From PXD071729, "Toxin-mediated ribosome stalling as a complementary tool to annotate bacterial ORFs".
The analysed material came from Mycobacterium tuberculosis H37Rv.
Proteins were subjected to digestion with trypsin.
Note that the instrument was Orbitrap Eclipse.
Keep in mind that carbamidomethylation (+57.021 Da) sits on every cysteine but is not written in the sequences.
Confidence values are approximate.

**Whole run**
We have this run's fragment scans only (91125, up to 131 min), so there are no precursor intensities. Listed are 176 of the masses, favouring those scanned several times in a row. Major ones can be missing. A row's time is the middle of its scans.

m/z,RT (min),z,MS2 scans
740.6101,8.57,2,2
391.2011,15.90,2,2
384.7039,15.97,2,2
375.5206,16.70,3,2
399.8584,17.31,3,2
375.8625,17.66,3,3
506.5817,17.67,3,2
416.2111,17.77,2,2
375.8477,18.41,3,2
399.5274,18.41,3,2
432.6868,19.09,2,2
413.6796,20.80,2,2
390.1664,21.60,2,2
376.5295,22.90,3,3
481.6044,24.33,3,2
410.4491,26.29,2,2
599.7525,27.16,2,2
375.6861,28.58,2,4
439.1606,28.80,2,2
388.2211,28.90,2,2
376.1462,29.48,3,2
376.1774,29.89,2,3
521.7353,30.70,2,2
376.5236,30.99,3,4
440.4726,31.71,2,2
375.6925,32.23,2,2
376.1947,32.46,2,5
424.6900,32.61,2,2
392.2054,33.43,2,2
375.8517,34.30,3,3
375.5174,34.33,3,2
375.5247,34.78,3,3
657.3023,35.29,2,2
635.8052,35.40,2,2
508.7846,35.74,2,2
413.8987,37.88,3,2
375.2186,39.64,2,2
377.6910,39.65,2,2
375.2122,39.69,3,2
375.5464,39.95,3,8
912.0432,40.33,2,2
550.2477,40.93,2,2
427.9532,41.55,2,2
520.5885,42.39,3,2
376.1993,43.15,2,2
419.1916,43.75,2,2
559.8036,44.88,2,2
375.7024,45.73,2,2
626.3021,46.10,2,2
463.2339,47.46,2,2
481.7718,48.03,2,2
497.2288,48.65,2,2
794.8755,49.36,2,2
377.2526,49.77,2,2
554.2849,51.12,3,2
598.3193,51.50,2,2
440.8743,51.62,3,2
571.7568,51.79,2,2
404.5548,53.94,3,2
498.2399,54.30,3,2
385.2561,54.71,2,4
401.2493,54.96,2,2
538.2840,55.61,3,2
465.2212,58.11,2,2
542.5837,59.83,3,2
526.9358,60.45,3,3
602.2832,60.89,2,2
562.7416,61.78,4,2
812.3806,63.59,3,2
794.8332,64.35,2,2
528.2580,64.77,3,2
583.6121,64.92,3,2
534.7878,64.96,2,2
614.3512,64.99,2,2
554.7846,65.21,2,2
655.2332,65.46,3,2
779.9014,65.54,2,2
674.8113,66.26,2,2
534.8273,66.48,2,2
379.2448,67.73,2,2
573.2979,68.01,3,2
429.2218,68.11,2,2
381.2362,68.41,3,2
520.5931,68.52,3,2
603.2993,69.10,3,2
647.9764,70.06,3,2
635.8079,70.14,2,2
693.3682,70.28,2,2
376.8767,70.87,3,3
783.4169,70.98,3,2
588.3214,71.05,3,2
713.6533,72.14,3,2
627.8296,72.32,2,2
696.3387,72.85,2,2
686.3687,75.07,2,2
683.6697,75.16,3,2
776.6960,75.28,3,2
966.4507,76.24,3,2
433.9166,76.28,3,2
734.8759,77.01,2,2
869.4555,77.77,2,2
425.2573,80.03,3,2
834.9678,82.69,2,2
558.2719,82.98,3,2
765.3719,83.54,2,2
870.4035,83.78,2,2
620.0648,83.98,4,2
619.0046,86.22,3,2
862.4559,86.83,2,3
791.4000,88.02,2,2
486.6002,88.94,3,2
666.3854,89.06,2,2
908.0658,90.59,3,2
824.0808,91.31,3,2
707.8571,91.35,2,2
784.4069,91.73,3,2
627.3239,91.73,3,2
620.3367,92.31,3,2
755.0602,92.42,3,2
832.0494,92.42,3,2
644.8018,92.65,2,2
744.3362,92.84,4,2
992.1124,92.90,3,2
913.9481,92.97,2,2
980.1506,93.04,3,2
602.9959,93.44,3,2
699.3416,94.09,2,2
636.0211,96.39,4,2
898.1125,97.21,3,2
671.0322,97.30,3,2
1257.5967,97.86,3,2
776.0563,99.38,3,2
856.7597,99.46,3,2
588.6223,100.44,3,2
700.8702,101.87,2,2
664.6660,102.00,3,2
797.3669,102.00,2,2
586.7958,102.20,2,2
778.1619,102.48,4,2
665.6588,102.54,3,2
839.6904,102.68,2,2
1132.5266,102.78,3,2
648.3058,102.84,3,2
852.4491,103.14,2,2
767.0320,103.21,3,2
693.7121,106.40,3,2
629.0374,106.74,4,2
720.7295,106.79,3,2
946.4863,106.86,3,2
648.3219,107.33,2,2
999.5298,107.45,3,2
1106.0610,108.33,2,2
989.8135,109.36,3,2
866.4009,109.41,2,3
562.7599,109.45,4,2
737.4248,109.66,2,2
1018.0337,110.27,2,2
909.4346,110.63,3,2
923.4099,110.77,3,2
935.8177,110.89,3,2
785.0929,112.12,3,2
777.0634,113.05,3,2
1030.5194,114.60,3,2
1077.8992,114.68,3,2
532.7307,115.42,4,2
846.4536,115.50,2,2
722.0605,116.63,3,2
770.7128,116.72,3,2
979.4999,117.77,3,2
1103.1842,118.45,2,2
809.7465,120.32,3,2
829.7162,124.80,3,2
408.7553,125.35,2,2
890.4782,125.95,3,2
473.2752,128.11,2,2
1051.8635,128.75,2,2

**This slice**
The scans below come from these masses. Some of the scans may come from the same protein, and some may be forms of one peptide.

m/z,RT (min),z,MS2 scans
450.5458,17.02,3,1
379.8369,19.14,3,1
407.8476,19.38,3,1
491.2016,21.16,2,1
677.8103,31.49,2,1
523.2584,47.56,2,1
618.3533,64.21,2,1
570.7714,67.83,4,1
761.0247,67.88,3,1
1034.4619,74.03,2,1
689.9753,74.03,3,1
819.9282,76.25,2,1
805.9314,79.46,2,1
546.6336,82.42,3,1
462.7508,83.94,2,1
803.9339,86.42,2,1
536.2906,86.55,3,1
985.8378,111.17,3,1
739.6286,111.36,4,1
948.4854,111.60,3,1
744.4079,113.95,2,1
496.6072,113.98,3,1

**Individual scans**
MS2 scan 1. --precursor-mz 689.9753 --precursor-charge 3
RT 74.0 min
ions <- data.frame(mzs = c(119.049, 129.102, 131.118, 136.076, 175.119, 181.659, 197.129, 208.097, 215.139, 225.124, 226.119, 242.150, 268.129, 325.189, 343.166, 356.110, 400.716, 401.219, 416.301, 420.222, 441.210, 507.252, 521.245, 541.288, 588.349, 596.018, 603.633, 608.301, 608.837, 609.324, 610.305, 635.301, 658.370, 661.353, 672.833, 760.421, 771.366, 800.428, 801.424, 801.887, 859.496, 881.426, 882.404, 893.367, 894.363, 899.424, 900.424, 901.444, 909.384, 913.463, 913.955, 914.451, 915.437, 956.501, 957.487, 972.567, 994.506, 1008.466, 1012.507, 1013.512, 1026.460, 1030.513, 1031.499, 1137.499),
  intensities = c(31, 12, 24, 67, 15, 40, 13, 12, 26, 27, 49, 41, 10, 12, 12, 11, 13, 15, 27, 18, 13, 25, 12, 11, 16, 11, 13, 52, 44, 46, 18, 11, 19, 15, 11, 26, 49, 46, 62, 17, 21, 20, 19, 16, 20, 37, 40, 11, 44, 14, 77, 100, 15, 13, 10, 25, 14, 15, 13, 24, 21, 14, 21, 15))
Top hit: EDEYPSTAYLQYTSGSTR, 90%
Annotation:
136.08  imm Y
175.12  y(1)
356.11  b(3)-H2O
420.22  y(4)
441.21  y(8)-H2O++
507.25  y(5)
608.30  y(6)
771.37  y(7)
882.40  y(8)-NH3
899.42  y(8)
900.42  y(8) M+1
994.51  y(9)-H2O
1012.51  y(9)

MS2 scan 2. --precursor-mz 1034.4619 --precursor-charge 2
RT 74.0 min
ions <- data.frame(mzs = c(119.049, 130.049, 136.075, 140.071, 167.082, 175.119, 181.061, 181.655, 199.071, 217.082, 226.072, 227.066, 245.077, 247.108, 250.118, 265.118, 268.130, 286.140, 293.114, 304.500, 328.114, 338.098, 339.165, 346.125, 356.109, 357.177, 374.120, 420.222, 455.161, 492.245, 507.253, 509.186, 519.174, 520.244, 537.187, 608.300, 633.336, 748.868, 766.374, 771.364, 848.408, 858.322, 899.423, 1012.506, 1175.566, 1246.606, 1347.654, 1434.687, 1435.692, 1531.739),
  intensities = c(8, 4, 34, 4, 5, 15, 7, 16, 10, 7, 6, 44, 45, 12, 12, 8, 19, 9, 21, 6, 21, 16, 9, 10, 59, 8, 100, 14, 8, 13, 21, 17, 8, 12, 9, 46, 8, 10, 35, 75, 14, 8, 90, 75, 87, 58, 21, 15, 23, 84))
Same neutral mass as scan 1, in a different charge state and at about the same time. The peaks in common include scan 1's y(1), y(4), y(5), y(6), y(7), y(8) and y(9).
Top hit: EDEYPSTAYLQYTSGSTR, 99%
Annotation:
136.08  imm Y
175.12  y(1)
217.08  a(2)
227.07  b(2)-H2O
245.08  b(2)
247.11  YT-H2O internal
265.12  YT internal
268.13  PST-H2O internal
286.14  PST internal
293.11  EY internal
346.13  a(3)
356.11  b(3)-H2O
357.18  PSTA internal
374.12  b(3)
420.22  y(4)
507.25  y(5)
509.19  a(4)
519.17  b(4)-H2O
520.24  PSTAY internal
537.19  b(4)
608.30  y(6)
766.37  y(14)++
771.36  y(7)
899.42  y(8)
1012.51  y(9)
1175.57  y(10)
1246.61  y(11)
1347.65  y(12)
1434.69  y(13)
1435.69  y(13) M+1
1531.74  y(14)

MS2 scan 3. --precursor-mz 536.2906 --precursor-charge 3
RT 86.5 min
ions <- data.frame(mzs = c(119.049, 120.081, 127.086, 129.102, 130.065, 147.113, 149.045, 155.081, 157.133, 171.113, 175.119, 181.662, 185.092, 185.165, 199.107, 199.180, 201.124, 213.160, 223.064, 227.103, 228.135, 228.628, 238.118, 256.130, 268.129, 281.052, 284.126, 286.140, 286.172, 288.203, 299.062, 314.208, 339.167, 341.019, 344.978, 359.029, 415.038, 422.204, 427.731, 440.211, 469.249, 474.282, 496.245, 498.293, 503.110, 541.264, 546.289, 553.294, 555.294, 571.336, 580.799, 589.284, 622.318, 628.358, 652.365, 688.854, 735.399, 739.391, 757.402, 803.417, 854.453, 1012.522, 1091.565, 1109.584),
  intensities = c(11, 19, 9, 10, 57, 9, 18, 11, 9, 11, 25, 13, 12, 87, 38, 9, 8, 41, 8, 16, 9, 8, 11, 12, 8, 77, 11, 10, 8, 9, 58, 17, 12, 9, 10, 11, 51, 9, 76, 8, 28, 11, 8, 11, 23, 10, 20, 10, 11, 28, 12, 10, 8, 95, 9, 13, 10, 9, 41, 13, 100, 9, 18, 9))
Top hit: IVTPSPGTPEGPWLR, 99%
Annotation:
127.09  PG-CO internal
155.08  PG internal
171.11  TP-CO internal
175.12  y(1)
185.09  PS internal
185.17  a(2)
199.11  TP internal
201.12  VT internal
213.16  b(2)
227.10  PE internal
238.12  PGT-H2O internal
256.13  PGT internal
268.13  TPS-H2O internal
284.13  PEG internal
286.14  TPS internal
286.17  y(4)++
288.20  y(2)
314.21  b(3)
339.17  PSPG internal
427.73  y(7)++
440.21  PSPGT internal
469.25  y(8)-H2O++
474.28  y(3)
498.29  b(5)
546.29  y(10)-H2O++
555.29  y(10)++
571.34  y(4)
628.36  y(5)
652.37  b(7)
688.85  y(13)-H2O++
735.40  b(8)-H2O
739.39  y(6)-H2O
757.40  y(6)
854.45  y(7)
1012.52  y(9)
1091.57  y(10)-H2O
1109.58  y(10)

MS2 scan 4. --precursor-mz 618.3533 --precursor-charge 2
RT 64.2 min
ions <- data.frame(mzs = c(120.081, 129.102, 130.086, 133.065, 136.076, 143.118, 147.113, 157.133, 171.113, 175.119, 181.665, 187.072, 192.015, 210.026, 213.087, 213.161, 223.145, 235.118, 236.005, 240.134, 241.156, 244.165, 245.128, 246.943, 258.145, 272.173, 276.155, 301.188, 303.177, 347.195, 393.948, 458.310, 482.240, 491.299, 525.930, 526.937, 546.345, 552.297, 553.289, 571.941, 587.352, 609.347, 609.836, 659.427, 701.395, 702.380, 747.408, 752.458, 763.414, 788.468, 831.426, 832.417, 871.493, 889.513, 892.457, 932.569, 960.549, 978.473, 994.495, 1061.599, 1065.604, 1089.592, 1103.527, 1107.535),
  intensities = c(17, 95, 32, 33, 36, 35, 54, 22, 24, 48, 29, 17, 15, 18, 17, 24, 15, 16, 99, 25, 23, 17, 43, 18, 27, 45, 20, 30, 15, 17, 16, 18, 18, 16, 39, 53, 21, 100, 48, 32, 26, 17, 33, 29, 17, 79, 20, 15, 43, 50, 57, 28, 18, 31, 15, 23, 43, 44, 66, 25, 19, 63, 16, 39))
Top hit: RLYLIETAEK, 99%
Annotation:
129.10  y(1)-H2O
130.09  y(1)-NH3
136.08  imm Y
147.11  y(1)
258.15  y(2)-H2O
276.16  y(2)
347.20  y(3)
546.35  b(4)
609.35  precursor-H2O++
609.84  precursor-NH3++
659.43  b(5)
788.47  b(6)
871.49  b(7)-H2O
889.51  b(7)
960.55  b(8)
1061.60  y(9)-H2O
1089.59  b(9)

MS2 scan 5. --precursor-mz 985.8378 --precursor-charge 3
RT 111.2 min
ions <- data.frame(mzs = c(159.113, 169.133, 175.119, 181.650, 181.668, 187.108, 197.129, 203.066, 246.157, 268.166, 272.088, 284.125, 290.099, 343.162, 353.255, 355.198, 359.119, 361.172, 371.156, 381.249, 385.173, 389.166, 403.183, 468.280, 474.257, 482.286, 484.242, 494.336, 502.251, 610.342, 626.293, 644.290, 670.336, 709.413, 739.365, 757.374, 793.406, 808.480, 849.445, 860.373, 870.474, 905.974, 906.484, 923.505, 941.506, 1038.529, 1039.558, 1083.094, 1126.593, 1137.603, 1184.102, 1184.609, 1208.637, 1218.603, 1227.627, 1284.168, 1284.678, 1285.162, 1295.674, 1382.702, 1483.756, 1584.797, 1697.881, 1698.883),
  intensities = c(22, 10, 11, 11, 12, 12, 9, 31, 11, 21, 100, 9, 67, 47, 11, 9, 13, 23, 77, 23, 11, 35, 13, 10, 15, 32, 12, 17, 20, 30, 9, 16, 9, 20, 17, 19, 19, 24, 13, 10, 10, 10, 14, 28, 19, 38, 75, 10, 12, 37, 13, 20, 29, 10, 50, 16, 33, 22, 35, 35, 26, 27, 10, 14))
Top hit: SDSVLSDSSPVAILTTSSAVDDVVQHVAR, 99%
Annotation:
159.11  SV-CO internal
169.13  PV-CO internal
175.12  y(1)
187.11  SV internal
197.13  PV internal
203.07  b(2)
246.16  y(2)
268.17  PVA internal
272.09  b(3)-H2O
290.10  b(3)
355.20  SPVA internal
361.17  a(4)
371.16  b(4)-H2O
381.25  PVAI internal
389.17  b(4)
403.18  LSDS internal
474.26  a(5)
482.29  y(4)
484.24  b(5)-H2O
494.34  PVAIL internal
502.25  b(5)
610.34  y(5)
709.41  y(6)
808.48  y(7)
849.45  y(16)++
860.37  b(9)-H2O
906.48  y(8)-NH3
923.51  y(8)
941.51  y(18)++
1038.53  y(9)
1039.56  y(20)++
1083.09  y(21)++
1126.59  y(22)++
1137.60  y(10)
1184.10  y(23)++
1184.61  y(23)++ M+1
1208.64  y(11)
1227.63  y(24)++
1284.17  y(25)++
1284.68  y(25)++ M+1
1295.67  y(12)
1382.70  y(13)
1483.76  y(14)
1584.80  y(15)
1697.88  y(16)
1698.88  y(16) M+1

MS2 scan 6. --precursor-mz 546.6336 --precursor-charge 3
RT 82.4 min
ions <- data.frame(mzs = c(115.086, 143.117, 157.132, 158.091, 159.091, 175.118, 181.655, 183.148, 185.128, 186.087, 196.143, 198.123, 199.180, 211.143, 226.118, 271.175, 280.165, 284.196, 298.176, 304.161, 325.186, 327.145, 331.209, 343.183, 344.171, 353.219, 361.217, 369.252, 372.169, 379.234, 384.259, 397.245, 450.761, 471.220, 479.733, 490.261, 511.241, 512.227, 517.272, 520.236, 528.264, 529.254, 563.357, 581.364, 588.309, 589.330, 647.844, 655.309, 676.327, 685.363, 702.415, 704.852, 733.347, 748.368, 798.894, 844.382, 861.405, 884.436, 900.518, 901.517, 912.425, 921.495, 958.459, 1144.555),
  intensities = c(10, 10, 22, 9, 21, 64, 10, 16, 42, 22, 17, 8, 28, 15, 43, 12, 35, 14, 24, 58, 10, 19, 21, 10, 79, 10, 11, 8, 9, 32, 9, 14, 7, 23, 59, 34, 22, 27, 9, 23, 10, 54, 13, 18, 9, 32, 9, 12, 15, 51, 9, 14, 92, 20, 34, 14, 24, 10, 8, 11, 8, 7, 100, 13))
Top hit: IAVPLSVPQGGVTDER, 99%
Annotation:
157.13  a(2)
158.09  y(1)-NH3
175.12  y(1)
183.15  PL-CO internal
185.13  b(2)
186.09  QG internal
198.12  PQ-CO internal
211.14  PL internal
226.12  PQ internal
280.17  PLS-H2O internal
284.20  b(3)
298.18  PLS internal
304.16  y(2)
325.19  VPQ internal
397.25  VPLS internal
471.22  y(9)-NH3++
479.73  y(9)++
520.24  y(4)
563.36  b(6)-H2O
581.36  b(6)
676.33  y(6)
733.35  y(7)
844.38  y(8)-NH3
861.41  y(8)
958.46  y(9)
1144.56  y(11)

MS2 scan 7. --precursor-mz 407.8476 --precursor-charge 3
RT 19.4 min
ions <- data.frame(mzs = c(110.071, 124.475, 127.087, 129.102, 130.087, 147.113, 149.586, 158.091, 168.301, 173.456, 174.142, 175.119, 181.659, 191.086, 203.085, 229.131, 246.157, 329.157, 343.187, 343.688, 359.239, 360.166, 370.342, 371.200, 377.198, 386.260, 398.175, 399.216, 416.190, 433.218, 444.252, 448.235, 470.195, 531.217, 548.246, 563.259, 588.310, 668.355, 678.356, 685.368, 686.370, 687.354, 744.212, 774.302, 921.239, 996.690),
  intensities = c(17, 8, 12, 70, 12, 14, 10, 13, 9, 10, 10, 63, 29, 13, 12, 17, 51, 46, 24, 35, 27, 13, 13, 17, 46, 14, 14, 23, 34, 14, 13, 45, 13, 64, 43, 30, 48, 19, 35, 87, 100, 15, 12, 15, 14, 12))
Top hit: RGDSDQDAMAR, 99%
Annotation:
158.09  y(1)-NH3
175.12  y(1)
229.13  y(2)-NH3
246.16  y(2)
329.16  b(3)
377.20  y(3)
398.18  b(4)-H2O
416.19  b(4)
448.24  y(4)
531.22  b(5)
563.26  y(5)
774.30  b(7)

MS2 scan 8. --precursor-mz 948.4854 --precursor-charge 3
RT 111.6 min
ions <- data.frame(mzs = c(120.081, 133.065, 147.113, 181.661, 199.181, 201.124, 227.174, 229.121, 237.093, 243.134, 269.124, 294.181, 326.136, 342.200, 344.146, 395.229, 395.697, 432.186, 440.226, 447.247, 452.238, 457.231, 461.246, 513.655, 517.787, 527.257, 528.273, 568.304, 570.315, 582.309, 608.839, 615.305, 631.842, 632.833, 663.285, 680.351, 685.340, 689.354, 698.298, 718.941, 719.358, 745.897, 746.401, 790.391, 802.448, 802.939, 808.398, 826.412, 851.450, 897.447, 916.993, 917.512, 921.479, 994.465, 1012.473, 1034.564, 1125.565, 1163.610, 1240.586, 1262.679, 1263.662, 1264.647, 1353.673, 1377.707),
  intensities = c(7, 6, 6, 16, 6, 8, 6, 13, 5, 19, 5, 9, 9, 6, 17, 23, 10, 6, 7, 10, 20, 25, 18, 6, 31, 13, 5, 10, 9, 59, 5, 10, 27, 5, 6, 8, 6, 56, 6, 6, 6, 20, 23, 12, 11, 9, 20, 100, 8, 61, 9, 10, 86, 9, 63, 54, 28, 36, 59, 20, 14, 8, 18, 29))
Top hit: RPGESPPSIIEVDLLDLDAPNGYTFK, 99%
Annotation:
120.08  imm F
147.11  y(1)
199.18  II-CO internal
201.12  SI internal
227.17  II internal
229.12  EV internal
243.13  IE internal
269.12  PNG internal
294.18  y(2)
326.14  EVD-H2O internal
344.15  EVD internal
395.23  y(3)
395.70  b(8)-H2O++
432.19  PNGY internal
440.23  b(4)
452.24  b(9)-H2O++
457.23  IEVD internal
461.25  b(9)++
517.79  b(10)++
527.26  b(5)
582.31  b(11)++
631.84  b(12)++
680.35  b(13)-H2O++
689.35  b(13)++
745.90  b(14)++
746.40  b(14)++ M+1
790.39  b(8)-H2O
802.45  b(15)++
808.40  b(8)
826.41  y(7)
851.45  b(16)-NH3++
897.45  y(8)
921.48  b(9)
994.47  y(9)-H2O
1012.47  y(9)
1034.56  b(10)
1125.57  y(10)
1163.61  b(11)
1240.59  y(11)
1262.68  b(12)
1353.67  y(12)
1377.71  b(13)

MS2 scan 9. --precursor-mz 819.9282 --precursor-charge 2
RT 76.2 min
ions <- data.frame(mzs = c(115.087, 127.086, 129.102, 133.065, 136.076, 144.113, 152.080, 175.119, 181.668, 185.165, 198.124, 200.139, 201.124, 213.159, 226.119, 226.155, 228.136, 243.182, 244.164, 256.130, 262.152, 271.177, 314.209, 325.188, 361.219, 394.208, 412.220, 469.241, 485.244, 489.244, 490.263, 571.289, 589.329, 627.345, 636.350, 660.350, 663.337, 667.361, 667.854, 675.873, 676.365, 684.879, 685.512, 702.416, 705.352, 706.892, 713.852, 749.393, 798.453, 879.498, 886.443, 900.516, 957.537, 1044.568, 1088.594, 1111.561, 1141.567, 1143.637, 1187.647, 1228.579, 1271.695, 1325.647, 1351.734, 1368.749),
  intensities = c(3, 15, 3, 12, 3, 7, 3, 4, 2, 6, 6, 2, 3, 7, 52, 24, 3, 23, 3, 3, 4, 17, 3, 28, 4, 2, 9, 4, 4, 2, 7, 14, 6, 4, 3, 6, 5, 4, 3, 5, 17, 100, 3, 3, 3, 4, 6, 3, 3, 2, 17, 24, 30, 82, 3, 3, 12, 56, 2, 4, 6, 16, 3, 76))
Relative to scan 3, the neutral mass is about 31.99 Da heavier. Shared peaks include scan 3's b(2), b(3) and y(1). Moved by the same mass, divided by the ion's charge: that scan's y(5) to 660.35, y(7) to 886.44, y(10) to 1141.57, y(10)++ to 571.29.
Top hit: IVTPSPGTPEGPW(diox)LR, 85%; alternatively something else, 15%
Annotation:
175.12  y(1)
185.17  a(2)
213.16  b(2)
271.18  y(2)-NH3
314.21  b(3)
485.24  y(8)-H2O++
489.24  y(3)-NH3
571.29  y(10)++
660.35  y(5)
663.34  y(12)++
713.85  y(13)++
886.44  y(7)
1141.57  y(10)
1228.58  y(11)
1325.65  y(12)

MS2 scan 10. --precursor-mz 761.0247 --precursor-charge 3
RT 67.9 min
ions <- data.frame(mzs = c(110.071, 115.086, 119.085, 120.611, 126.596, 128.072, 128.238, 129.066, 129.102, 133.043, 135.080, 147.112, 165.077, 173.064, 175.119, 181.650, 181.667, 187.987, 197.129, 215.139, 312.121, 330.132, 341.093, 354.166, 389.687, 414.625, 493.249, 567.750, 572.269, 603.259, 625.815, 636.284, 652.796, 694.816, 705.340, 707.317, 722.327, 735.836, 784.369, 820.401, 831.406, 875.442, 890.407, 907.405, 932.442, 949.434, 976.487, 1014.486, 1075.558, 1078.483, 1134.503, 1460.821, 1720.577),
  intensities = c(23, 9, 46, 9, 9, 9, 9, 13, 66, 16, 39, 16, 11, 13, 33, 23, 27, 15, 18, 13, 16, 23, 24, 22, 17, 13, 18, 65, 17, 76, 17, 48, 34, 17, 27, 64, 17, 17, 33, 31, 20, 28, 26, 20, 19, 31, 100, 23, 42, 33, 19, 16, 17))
Top hit: AGHGSMVHDQNAVTAVCEAVAR as its M+1 isotope, 90%
Annotation:
110.07  imm H
129.07  b(2)
133.04  imm C(cam)
175.12  y(1)
567.75  b(11)++
603.26  b(12)++
652.80  b(13)++
694.82  b(14)-NH3++
705.34  y(6)
875.44  y(8)
976.49  y(9)
1075.56  y(10)

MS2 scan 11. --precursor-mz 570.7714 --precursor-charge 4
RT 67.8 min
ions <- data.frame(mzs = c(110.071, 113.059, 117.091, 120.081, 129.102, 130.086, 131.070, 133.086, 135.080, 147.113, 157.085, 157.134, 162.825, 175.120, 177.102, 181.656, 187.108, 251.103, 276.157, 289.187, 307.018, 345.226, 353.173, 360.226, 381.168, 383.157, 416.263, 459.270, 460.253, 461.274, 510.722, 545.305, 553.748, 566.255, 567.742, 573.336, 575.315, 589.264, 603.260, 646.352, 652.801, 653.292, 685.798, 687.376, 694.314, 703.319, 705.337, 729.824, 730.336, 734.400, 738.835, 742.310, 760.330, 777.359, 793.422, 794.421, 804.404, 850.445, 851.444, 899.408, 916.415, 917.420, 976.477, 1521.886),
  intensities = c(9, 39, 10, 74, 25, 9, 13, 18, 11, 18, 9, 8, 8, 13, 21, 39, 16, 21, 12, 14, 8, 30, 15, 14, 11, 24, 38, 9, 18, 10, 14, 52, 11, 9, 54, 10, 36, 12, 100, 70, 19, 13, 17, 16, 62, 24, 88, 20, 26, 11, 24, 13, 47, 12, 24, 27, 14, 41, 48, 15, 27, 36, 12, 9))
Top hit: AGHGSMVHDQNAVTAVCEAVAR, 99%
Annotation:
110.07  imm H
175.12  y(1)
345.23  y(3)
353.17  y(6)++
416.26  y(4)
510.72  b(10)++
545.31  y(5)
567.74  b(11)++
603.26  b(12)++
652.80  b(13)++
694.31  b(14)-H2O++
703.32  b(14)++
705.34  y(6)
738.84  b(15)++
804.40  y(7)
Looks chimeric with: TGHTTFDVGFANTAAAK (3+), giving y(1) 147.11, y(3) 289.19, y(4) 360.23, y(5) 461.27, y(6) 575.32, y(7) 646.35, b(7) 760.33, y(8) 793.42, y(9) 850.45, b(9) 916.42

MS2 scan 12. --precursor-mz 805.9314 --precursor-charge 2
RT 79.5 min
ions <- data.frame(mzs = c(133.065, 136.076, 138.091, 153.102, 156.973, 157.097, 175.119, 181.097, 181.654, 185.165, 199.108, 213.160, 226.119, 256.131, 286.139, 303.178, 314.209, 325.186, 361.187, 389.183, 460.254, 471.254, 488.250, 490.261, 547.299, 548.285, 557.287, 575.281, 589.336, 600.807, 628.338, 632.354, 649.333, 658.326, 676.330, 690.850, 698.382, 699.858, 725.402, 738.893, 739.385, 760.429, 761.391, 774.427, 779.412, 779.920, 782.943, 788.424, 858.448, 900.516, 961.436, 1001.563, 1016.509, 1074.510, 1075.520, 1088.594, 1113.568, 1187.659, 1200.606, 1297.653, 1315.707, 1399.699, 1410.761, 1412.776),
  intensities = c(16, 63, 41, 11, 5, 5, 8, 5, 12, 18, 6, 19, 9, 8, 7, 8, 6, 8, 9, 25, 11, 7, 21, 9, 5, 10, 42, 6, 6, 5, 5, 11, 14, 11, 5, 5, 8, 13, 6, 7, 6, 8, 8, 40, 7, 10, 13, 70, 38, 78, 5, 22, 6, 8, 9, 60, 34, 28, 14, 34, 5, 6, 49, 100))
Against scan 3, this peptide measures about 4.00 Da heavier. Shared peaks include scan 3's b(2), b(3) and y(1). Shifted by that mass: that scan's y(5) to 632.35, y(6) to 761.39, y(7) to 858.45, y(9) to 1016.51, y(10) to 1113.57.
Top hit: IVTPSPGTPEGPW(kyn)LR, 85%; alternatively something else, 15%
Annotation:
175.12  y(1)
185.17  a(2)
213.16  b(2)
256.13  PGT internal
286.14  TPS internal
314.21  b(3)
471.25  y(8)-H2O++
548.29  y(10)-H2O++
557.29  y(10)++
600.81  y(11)++
632.35  y(5)
649.33  y(12)++
690.85  y(13)-H2O++
699.86  y(13)++
761.39  y(6)
858.45  y(7)
1016.51  y(9)
1113.57  y(10)
1200.61  y(11)
1297.65  y(12)

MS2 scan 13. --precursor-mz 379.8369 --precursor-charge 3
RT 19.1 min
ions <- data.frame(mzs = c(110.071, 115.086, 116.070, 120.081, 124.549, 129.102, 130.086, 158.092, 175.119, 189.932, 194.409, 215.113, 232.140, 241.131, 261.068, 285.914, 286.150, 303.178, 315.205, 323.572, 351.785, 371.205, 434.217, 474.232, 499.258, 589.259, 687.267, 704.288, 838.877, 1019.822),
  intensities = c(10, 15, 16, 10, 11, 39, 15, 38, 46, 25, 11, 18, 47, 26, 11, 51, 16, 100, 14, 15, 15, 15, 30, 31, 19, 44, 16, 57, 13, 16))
Top hit: RTTDDDMAGR, 99%
Annotation:
158.09  y(1)-NH3
175.12  y(1)
215.11  y(2)-NH3
232.14  y(2)
241.13  b(2)-NH3
286.15  y(3)-NH3
303.18  y(3)
434.22  y(4)
474.23  b(4)
589.26  b(5)
687.27  b(6)-NH3
704.29  b(6)

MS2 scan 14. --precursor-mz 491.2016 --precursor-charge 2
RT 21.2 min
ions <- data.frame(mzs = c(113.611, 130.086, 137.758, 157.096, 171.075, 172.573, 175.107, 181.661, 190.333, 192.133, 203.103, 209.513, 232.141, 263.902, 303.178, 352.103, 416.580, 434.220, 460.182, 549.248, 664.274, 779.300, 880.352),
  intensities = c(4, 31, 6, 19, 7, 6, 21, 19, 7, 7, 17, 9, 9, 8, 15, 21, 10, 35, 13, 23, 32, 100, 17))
Against scan 13, this peptide measures about 156.10 Da lighter. The peaks in common include that scan's y(2), y(3) and y(4).
Top hit: TTDDDMAGR, 99%
Annotation:
175.11  a(2)
203.10  b(2)
232.14  y(2)
303.18  y(3)
434.22  y(4)
549.25  y(5)
664.27  y(6)
779.30  y(7)
880.35  y(8)

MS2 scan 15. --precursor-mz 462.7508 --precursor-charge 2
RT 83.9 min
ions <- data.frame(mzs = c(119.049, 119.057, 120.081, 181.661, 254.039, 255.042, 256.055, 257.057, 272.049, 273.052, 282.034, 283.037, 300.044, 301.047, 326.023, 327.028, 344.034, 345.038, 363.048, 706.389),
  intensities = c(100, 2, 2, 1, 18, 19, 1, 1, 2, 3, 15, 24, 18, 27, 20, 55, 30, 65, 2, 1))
Top hit: FAFELAAR, 55%; alternatively something else, 45%
Annotation:
120.08  imm F
706.39  y(6)

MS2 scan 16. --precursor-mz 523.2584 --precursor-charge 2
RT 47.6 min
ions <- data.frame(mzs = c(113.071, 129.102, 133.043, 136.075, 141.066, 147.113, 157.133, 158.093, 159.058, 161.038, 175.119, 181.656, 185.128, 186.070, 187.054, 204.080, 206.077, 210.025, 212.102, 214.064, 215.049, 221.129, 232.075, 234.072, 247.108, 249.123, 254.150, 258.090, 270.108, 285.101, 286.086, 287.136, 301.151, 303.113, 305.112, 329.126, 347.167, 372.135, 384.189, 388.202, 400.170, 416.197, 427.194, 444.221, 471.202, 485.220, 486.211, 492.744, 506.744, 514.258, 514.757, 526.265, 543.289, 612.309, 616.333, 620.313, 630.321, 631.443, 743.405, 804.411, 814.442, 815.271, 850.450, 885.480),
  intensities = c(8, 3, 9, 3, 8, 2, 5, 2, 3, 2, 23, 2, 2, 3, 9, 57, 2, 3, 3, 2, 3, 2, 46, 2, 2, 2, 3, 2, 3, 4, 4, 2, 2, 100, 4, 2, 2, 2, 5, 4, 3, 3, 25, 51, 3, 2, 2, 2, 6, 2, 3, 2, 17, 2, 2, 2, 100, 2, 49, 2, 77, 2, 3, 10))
Top hit: CAAISVPGDR, 99%
Annotation:
133.04  a(1)
157.13  AI-CO internal
158.09  y(1)-NH3
175.12  y(1)
185.13  AI internal
204.08  a(2)
214.06  b(2)-H2O
232.08  b(2)
254.15  VPG internal
270.11  PGD internal
285.10  b(3)-H2O
303.11  b(3)
347.17  y(3)
388.20  a(4)
416.20  b(4)
427.19  y(4)-NH3
444.22  y(4)
485.22  b(5)-H2O
514.26  precursor-H2O++
514.76  precursor-H2O++ M+1
526.27  y(5)-NH3
543.29  y(5)
612.31  y(6)-H2O
630.32  y(6)
743.41  y(7)
814.44  y(8)
885.48  y(9)

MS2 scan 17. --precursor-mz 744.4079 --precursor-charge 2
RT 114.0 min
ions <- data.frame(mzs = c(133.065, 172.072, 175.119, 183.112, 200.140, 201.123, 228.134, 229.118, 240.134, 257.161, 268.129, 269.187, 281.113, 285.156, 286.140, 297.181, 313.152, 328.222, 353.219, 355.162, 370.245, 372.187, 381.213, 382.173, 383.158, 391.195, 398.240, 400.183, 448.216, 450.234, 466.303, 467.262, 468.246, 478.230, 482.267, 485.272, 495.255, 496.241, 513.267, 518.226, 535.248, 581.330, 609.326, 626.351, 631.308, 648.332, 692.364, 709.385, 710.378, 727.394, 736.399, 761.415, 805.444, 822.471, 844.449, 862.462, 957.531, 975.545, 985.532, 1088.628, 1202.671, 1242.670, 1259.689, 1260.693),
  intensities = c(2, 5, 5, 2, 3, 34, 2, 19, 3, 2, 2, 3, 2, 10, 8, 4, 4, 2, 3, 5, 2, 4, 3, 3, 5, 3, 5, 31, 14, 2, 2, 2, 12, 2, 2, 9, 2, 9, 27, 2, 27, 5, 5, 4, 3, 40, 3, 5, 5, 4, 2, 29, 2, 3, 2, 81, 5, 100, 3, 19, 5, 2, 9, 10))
Top hit: DLGNILTILSGSER, 99%
Annotation:
172.07  GN internal
175.12  y(1)
200.14  NI-CO internal
201.12  a(2)
228.13  NI internal
229.12  b(2)
268.13  b(3)-H2O
285.16  LGN internal
286.14  b(3)
328.22  ILT internal
372.19  a(4)
381.21  y(7)++
382.17  b(4)-H2O
383.16  b(4)-NH3
391.20  y(3)
398.24  LGNI internal
400.18  b(4)
448.22  y(4)
485.27  a(5)
495.26  b(5)-H2O
496.24  b(5)-NH3
513.27  b(5)
518.23  y(5)-NH3
535.25  y(5)
609.33  b(6)-NH3
626.35  b(6)
631.31  y(6)-NH3
648.33  y(6)
709.39  b(7)-H2O
710.38  b(7)-NH3
727.39  b(7)
761.42  y(7)
822.47  b(8)-H2O
844.45  y(8)-H2O
862.46  y(8)
957.53  y(9)-H2O
975.55  y(9)
1088.63  y(10)
1202.67  y(11)
1242.67  y(12)-NH3
1259.69  y(12)
1260.69  y(12) M+1

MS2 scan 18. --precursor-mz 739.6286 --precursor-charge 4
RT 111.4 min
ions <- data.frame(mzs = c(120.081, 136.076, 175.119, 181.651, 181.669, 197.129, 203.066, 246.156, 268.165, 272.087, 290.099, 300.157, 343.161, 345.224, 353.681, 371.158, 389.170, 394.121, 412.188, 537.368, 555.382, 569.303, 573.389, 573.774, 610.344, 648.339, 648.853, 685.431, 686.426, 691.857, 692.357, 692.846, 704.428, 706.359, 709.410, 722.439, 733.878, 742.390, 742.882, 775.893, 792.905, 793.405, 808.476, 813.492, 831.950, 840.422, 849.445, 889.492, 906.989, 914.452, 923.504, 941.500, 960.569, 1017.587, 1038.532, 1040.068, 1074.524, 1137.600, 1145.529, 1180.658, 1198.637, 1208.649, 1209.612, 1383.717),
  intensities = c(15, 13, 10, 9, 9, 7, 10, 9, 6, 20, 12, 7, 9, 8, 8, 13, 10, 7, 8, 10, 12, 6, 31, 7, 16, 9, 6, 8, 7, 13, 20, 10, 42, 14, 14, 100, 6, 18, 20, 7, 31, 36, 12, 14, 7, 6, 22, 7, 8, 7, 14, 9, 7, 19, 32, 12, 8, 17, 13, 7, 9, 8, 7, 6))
Same neutral mass as scan 5, at another charge and at about the same time. Shared peaks include scan 5's y(6), y(7), y(8), y(9), y(10), y(11), y(16)++ and y(18)++.
Top hit: SDSVLSDSSPVAILTTSSAVDDVVQHVAR, 99%
Annotation:
175.12  y(1)
203.07  b(2)
246.16  y(2)
268.17  PVA internal
272.09  b(3)-H2O
290.10  b(3)
345.22  y(3)
371.16  b(4)-H2O
389.17  b(4)
569.30  y(10)++
610.34  y(5)
648.34  y(12)++
691.86  y(13)++
692.36  y(13)++ M+1
709.41  y(6)
733.88  y(14)-NH3++
742.39  y(14)++
792.91  y(15)++
793.41  y(15)++ M+1
808.48  y(7)
849.45  y(16)++
923.50  y(8)
941.50  y(18)++
1038.53  y(9)
1137.60  y(10)
1145.53  b(12)
1208.65  y(11)

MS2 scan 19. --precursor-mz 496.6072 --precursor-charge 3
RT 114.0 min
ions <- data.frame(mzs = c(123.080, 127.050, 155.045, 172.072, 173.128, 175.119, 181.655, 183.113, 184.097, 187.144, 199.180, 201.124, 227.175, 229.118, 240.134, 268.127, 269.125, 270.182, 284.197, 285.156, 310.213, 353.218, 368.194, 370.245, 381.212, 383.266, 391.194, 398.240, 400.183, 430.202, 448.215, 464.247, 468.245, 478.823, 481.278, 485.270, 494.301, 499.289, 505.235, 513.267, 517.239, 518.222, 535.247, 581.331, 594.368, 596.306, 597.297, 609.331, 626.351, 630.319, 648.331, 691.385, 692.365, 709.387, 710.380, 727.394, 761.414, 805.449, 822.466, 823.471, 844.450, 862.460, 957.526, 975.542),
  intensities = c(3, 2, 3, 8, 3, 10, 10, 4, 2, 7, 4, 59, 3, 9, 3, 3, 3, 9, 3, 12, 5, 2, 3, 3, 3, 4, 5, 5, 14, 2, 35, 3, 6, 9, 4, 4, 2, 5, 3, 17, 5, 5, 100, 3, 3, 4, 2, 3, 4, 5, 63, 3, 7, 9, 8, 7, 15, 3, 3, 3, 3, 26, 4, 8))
Same neutral mass as scan 17, at another charge and at about the same time. The peaks in common include scan 17's y(3), y(4), y(5), y(6), y(7), y(7)++, y(8) and y(9).
Top hit: DLGNILTILSGSER, 99%
Annotation:
172.07  GN internal
175.12  y(1)
199.18  IL-CO internal
201.12  a(2)
227.18  IL internal
229.12  b(2)
268.13  y(5)++
285.16  LGN internal
381.21  y(7)++
391.19  y(3)
398.24  LGNI internal
400.18  b(4)
430.20  y(4)-H2O
448.22  y(4)
485.27  a(5)
513.27  b(5)
517.24  y(5)-H2O
518.22  y(5)-NH3
535.25  y(5)
609.33  b(6)-NH3
626.35  b(6)
630.32  y(6)-H2O
648.33  y(6)
709.39  b(7)-H2O
727.39  b(7)
761.41  y(7)
822.47  b(8)-H2O
844.45  y(8)-H2O
862.46  y(8)
975.54  y(9)

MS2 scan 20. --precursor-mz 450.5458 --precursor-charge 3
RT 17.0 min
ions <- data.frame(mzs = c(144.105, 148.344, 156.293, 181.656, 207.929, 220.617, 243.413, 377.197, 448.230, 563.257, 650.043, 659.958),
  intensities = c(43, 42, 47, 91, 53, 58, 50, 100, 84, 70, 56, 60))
Compared with scan 7, this peptide measures about 128.09 Da heavier. Shared peaks include scan 7's y(3), y(4) and y(5).
Top hit: KRGDSDQDAMAR, 90%
Annotation:
220.62  b(4)-NH3++
377.20  y(3)
448.23  y(4)
563.26  y(5)

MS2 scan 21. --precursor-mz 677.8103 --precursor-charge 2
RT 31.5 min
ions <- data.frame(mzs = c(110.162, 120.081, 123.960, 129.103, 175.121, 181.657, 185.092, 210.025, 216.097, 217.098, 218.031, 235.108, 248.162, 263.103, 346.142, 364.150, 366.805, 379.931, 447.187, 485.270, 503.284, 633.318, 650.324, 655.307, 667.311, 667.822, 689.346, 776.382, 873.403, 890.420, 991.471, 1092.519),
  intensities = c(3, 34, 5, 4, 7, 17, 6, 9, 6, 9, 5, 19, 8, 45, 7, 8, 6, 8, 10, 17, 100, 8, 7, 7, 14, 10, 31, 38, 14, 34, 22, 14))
Top hit: FDTTNSGEPGTTK, 99%
Annotation:
120.08  imm F
129.10  y(1)-H2O
216.10  TN internal
235.11  a(2)
248.16  y(2)
263.10  b(2)
346.14  b(3)-H2O
364.15  b(3)
447.19  b(4)-H2O
485.27  y(5)-H2O
503.28  y(5)
689.35  y(7)
776.38  y(8)
873.40  y(9)-NH3
890.42  y(9)
991.47  y(10)
1092.52  y(11)

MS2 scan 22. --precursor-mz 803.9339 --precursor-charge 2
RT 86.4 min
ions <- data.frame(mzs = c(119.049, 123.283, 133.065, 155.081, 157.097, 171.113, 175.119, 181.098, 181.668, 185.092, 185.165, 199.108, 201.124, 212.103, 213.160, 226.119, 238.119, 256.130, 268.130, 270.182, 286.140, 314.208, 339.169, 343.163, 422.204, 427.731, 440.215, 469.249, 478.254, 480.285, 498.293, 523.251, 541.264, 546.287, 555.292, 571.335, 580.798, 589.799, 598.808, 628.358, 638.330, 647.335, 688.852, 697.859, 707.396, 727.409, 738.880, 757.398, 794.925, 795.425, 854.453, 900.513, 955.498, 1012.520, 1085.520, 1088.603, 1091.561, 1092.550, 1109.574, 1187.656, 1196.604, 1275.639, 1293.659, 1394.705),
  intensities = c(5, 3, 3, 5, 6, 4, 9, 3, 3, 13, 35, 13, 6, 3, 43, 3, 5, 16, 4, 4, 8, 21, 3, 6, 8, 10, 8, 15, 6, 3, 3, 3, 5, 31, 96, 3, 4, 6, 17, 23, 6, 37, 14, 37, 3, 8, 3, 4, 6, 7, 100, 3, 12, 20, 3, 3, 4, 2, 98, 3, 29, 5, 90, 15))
The same neutral mass as scan 3, in a different charge state and at about the same time. Shared peaks include that scan's y(4), y(5), y(6), y(7), y(7)++, y(9), y(10) and y(10)++.
Top hit: IVTPSPGTPEGPWLR, 99%
Annotation:
155.08  PG internal
157.10  PS-CO internal
171.11  TP-CO internal
175.12  y(1)
181.10  TP-H2O internal
185.09  PS internal
185.17  a(2)
199.11  TP internal
201.12  VT internal
213.16  b(2)
238.12  PGT-H2O internal
256.13  PGT internal
268.13  TPS-H2O internal
286.14  TPS internal
314.21  b(3)
339.17  PSPG internal
343.16  SPGT internal
427.73  y(7)++
440.22  PSPGT internal
469.25  y(8)-H2O++
478.25  y(8)++
480.29  b(5)-H2O
498.29  b(5)
546.29  y(10)-H2O++
555.29  y(10)++
571.34  y(4)
589.80  y(11)-H2O++
598.81  y(11)++
628.36  y(5)
638.33  y(12)-H2O++
647.34  y(12)++
688.85  y(13)-H2O++
697.86  y(13)++
738.88  y(14)-NH3++
757.40  y(6)
794.93  precursor-H2O++
795.43  precursor-NH3++
854.45  y(7)
955.50  y(8)
1012.52  y(9)
1091.56  y(10)-H2O
1092.55  y(10)-NH3
1109.57  y(10)
1196.60  y(11)
1275.64  y(12)-H2O
1293.66  y(12)
1394.71  y(13)

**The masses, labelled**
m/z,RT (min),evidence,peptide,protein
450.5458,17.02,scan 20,KRGDSDQDAMAR,fadD28
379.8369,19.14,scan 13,RTTDDDMAGR,fadD28
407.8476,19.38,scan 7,RGDSDQDAMAR,fadD28
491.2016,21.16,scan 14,TTDDDMAGR,fadD28
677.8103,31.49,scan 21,FDTTNSGEPGTTK,dapE2
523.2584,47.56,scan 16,CAAISVPGDR,fadD28
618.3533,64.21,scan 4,RLYLIETAEK,dapE2
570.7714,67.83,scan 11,AGHGSMVHDQNAVTAVCEAVAR,dapE2
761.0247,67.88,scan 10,AGHGSMVHDQNAVTAVCEAVAR as its M+1 isotope,dapE2
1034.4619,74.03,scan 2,EDEYPSTAYLQYTSGSTR,fadD28
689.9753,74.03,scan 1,EDEYPSTAYLQYTSGSTR,fadD28
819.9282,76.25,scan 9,IVTPSPGTPEGPW(diox)LR,fadD28
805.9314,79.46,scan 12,IVTPSPGTPEGPW(kyn)LR,fadD28
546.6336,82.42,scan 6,IAVPLSVPQGGVTDER,fadD28
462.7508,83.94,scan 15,FAFELAAR (uncertain),"fadD28, if the peptide is right"
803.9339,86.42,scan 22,IVTPSPGTPEGPWLR,fadD28
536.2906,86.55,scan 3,IVTPSPGTPEGPWLR,fadD28
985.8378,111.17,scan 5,SDSVLSDSSPVAILTTSSAVDDVVQHVAR,fadD28
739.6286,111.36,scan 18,SDSVLSDSSPVAILTTSSAVDDVVQHVAR,fadD28
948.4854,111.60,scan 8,RPGESPPSIIEVDLLDLDAPNGYTFK,fadD28
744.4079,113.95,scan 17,DLGNILTILSGSER,fadD28
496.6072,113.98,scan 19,DLGNILTILSGSER,fadD28

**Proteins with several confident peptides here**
- Scans 1, 2, 3, 5, 6, 7, 8, 9, 12, 13, 14, 16, 17, 18, 19, 20 and 22: 11 peptides of Long-chain-fatty-acid--AMP ligase FadD28 (fadD28, P9WQ59). These scans cover residues 88-176, 279-302, 429-443, 489-498 and 511-522 of its 580 residues. Scan 15 may belong here too.
- Scans 4, 10, 11 and 21: 3 peptides of Conserved protein (dapE2, L7N684). These scans cover residues 25-37, 200-209 and 222-243 of its 448 residues.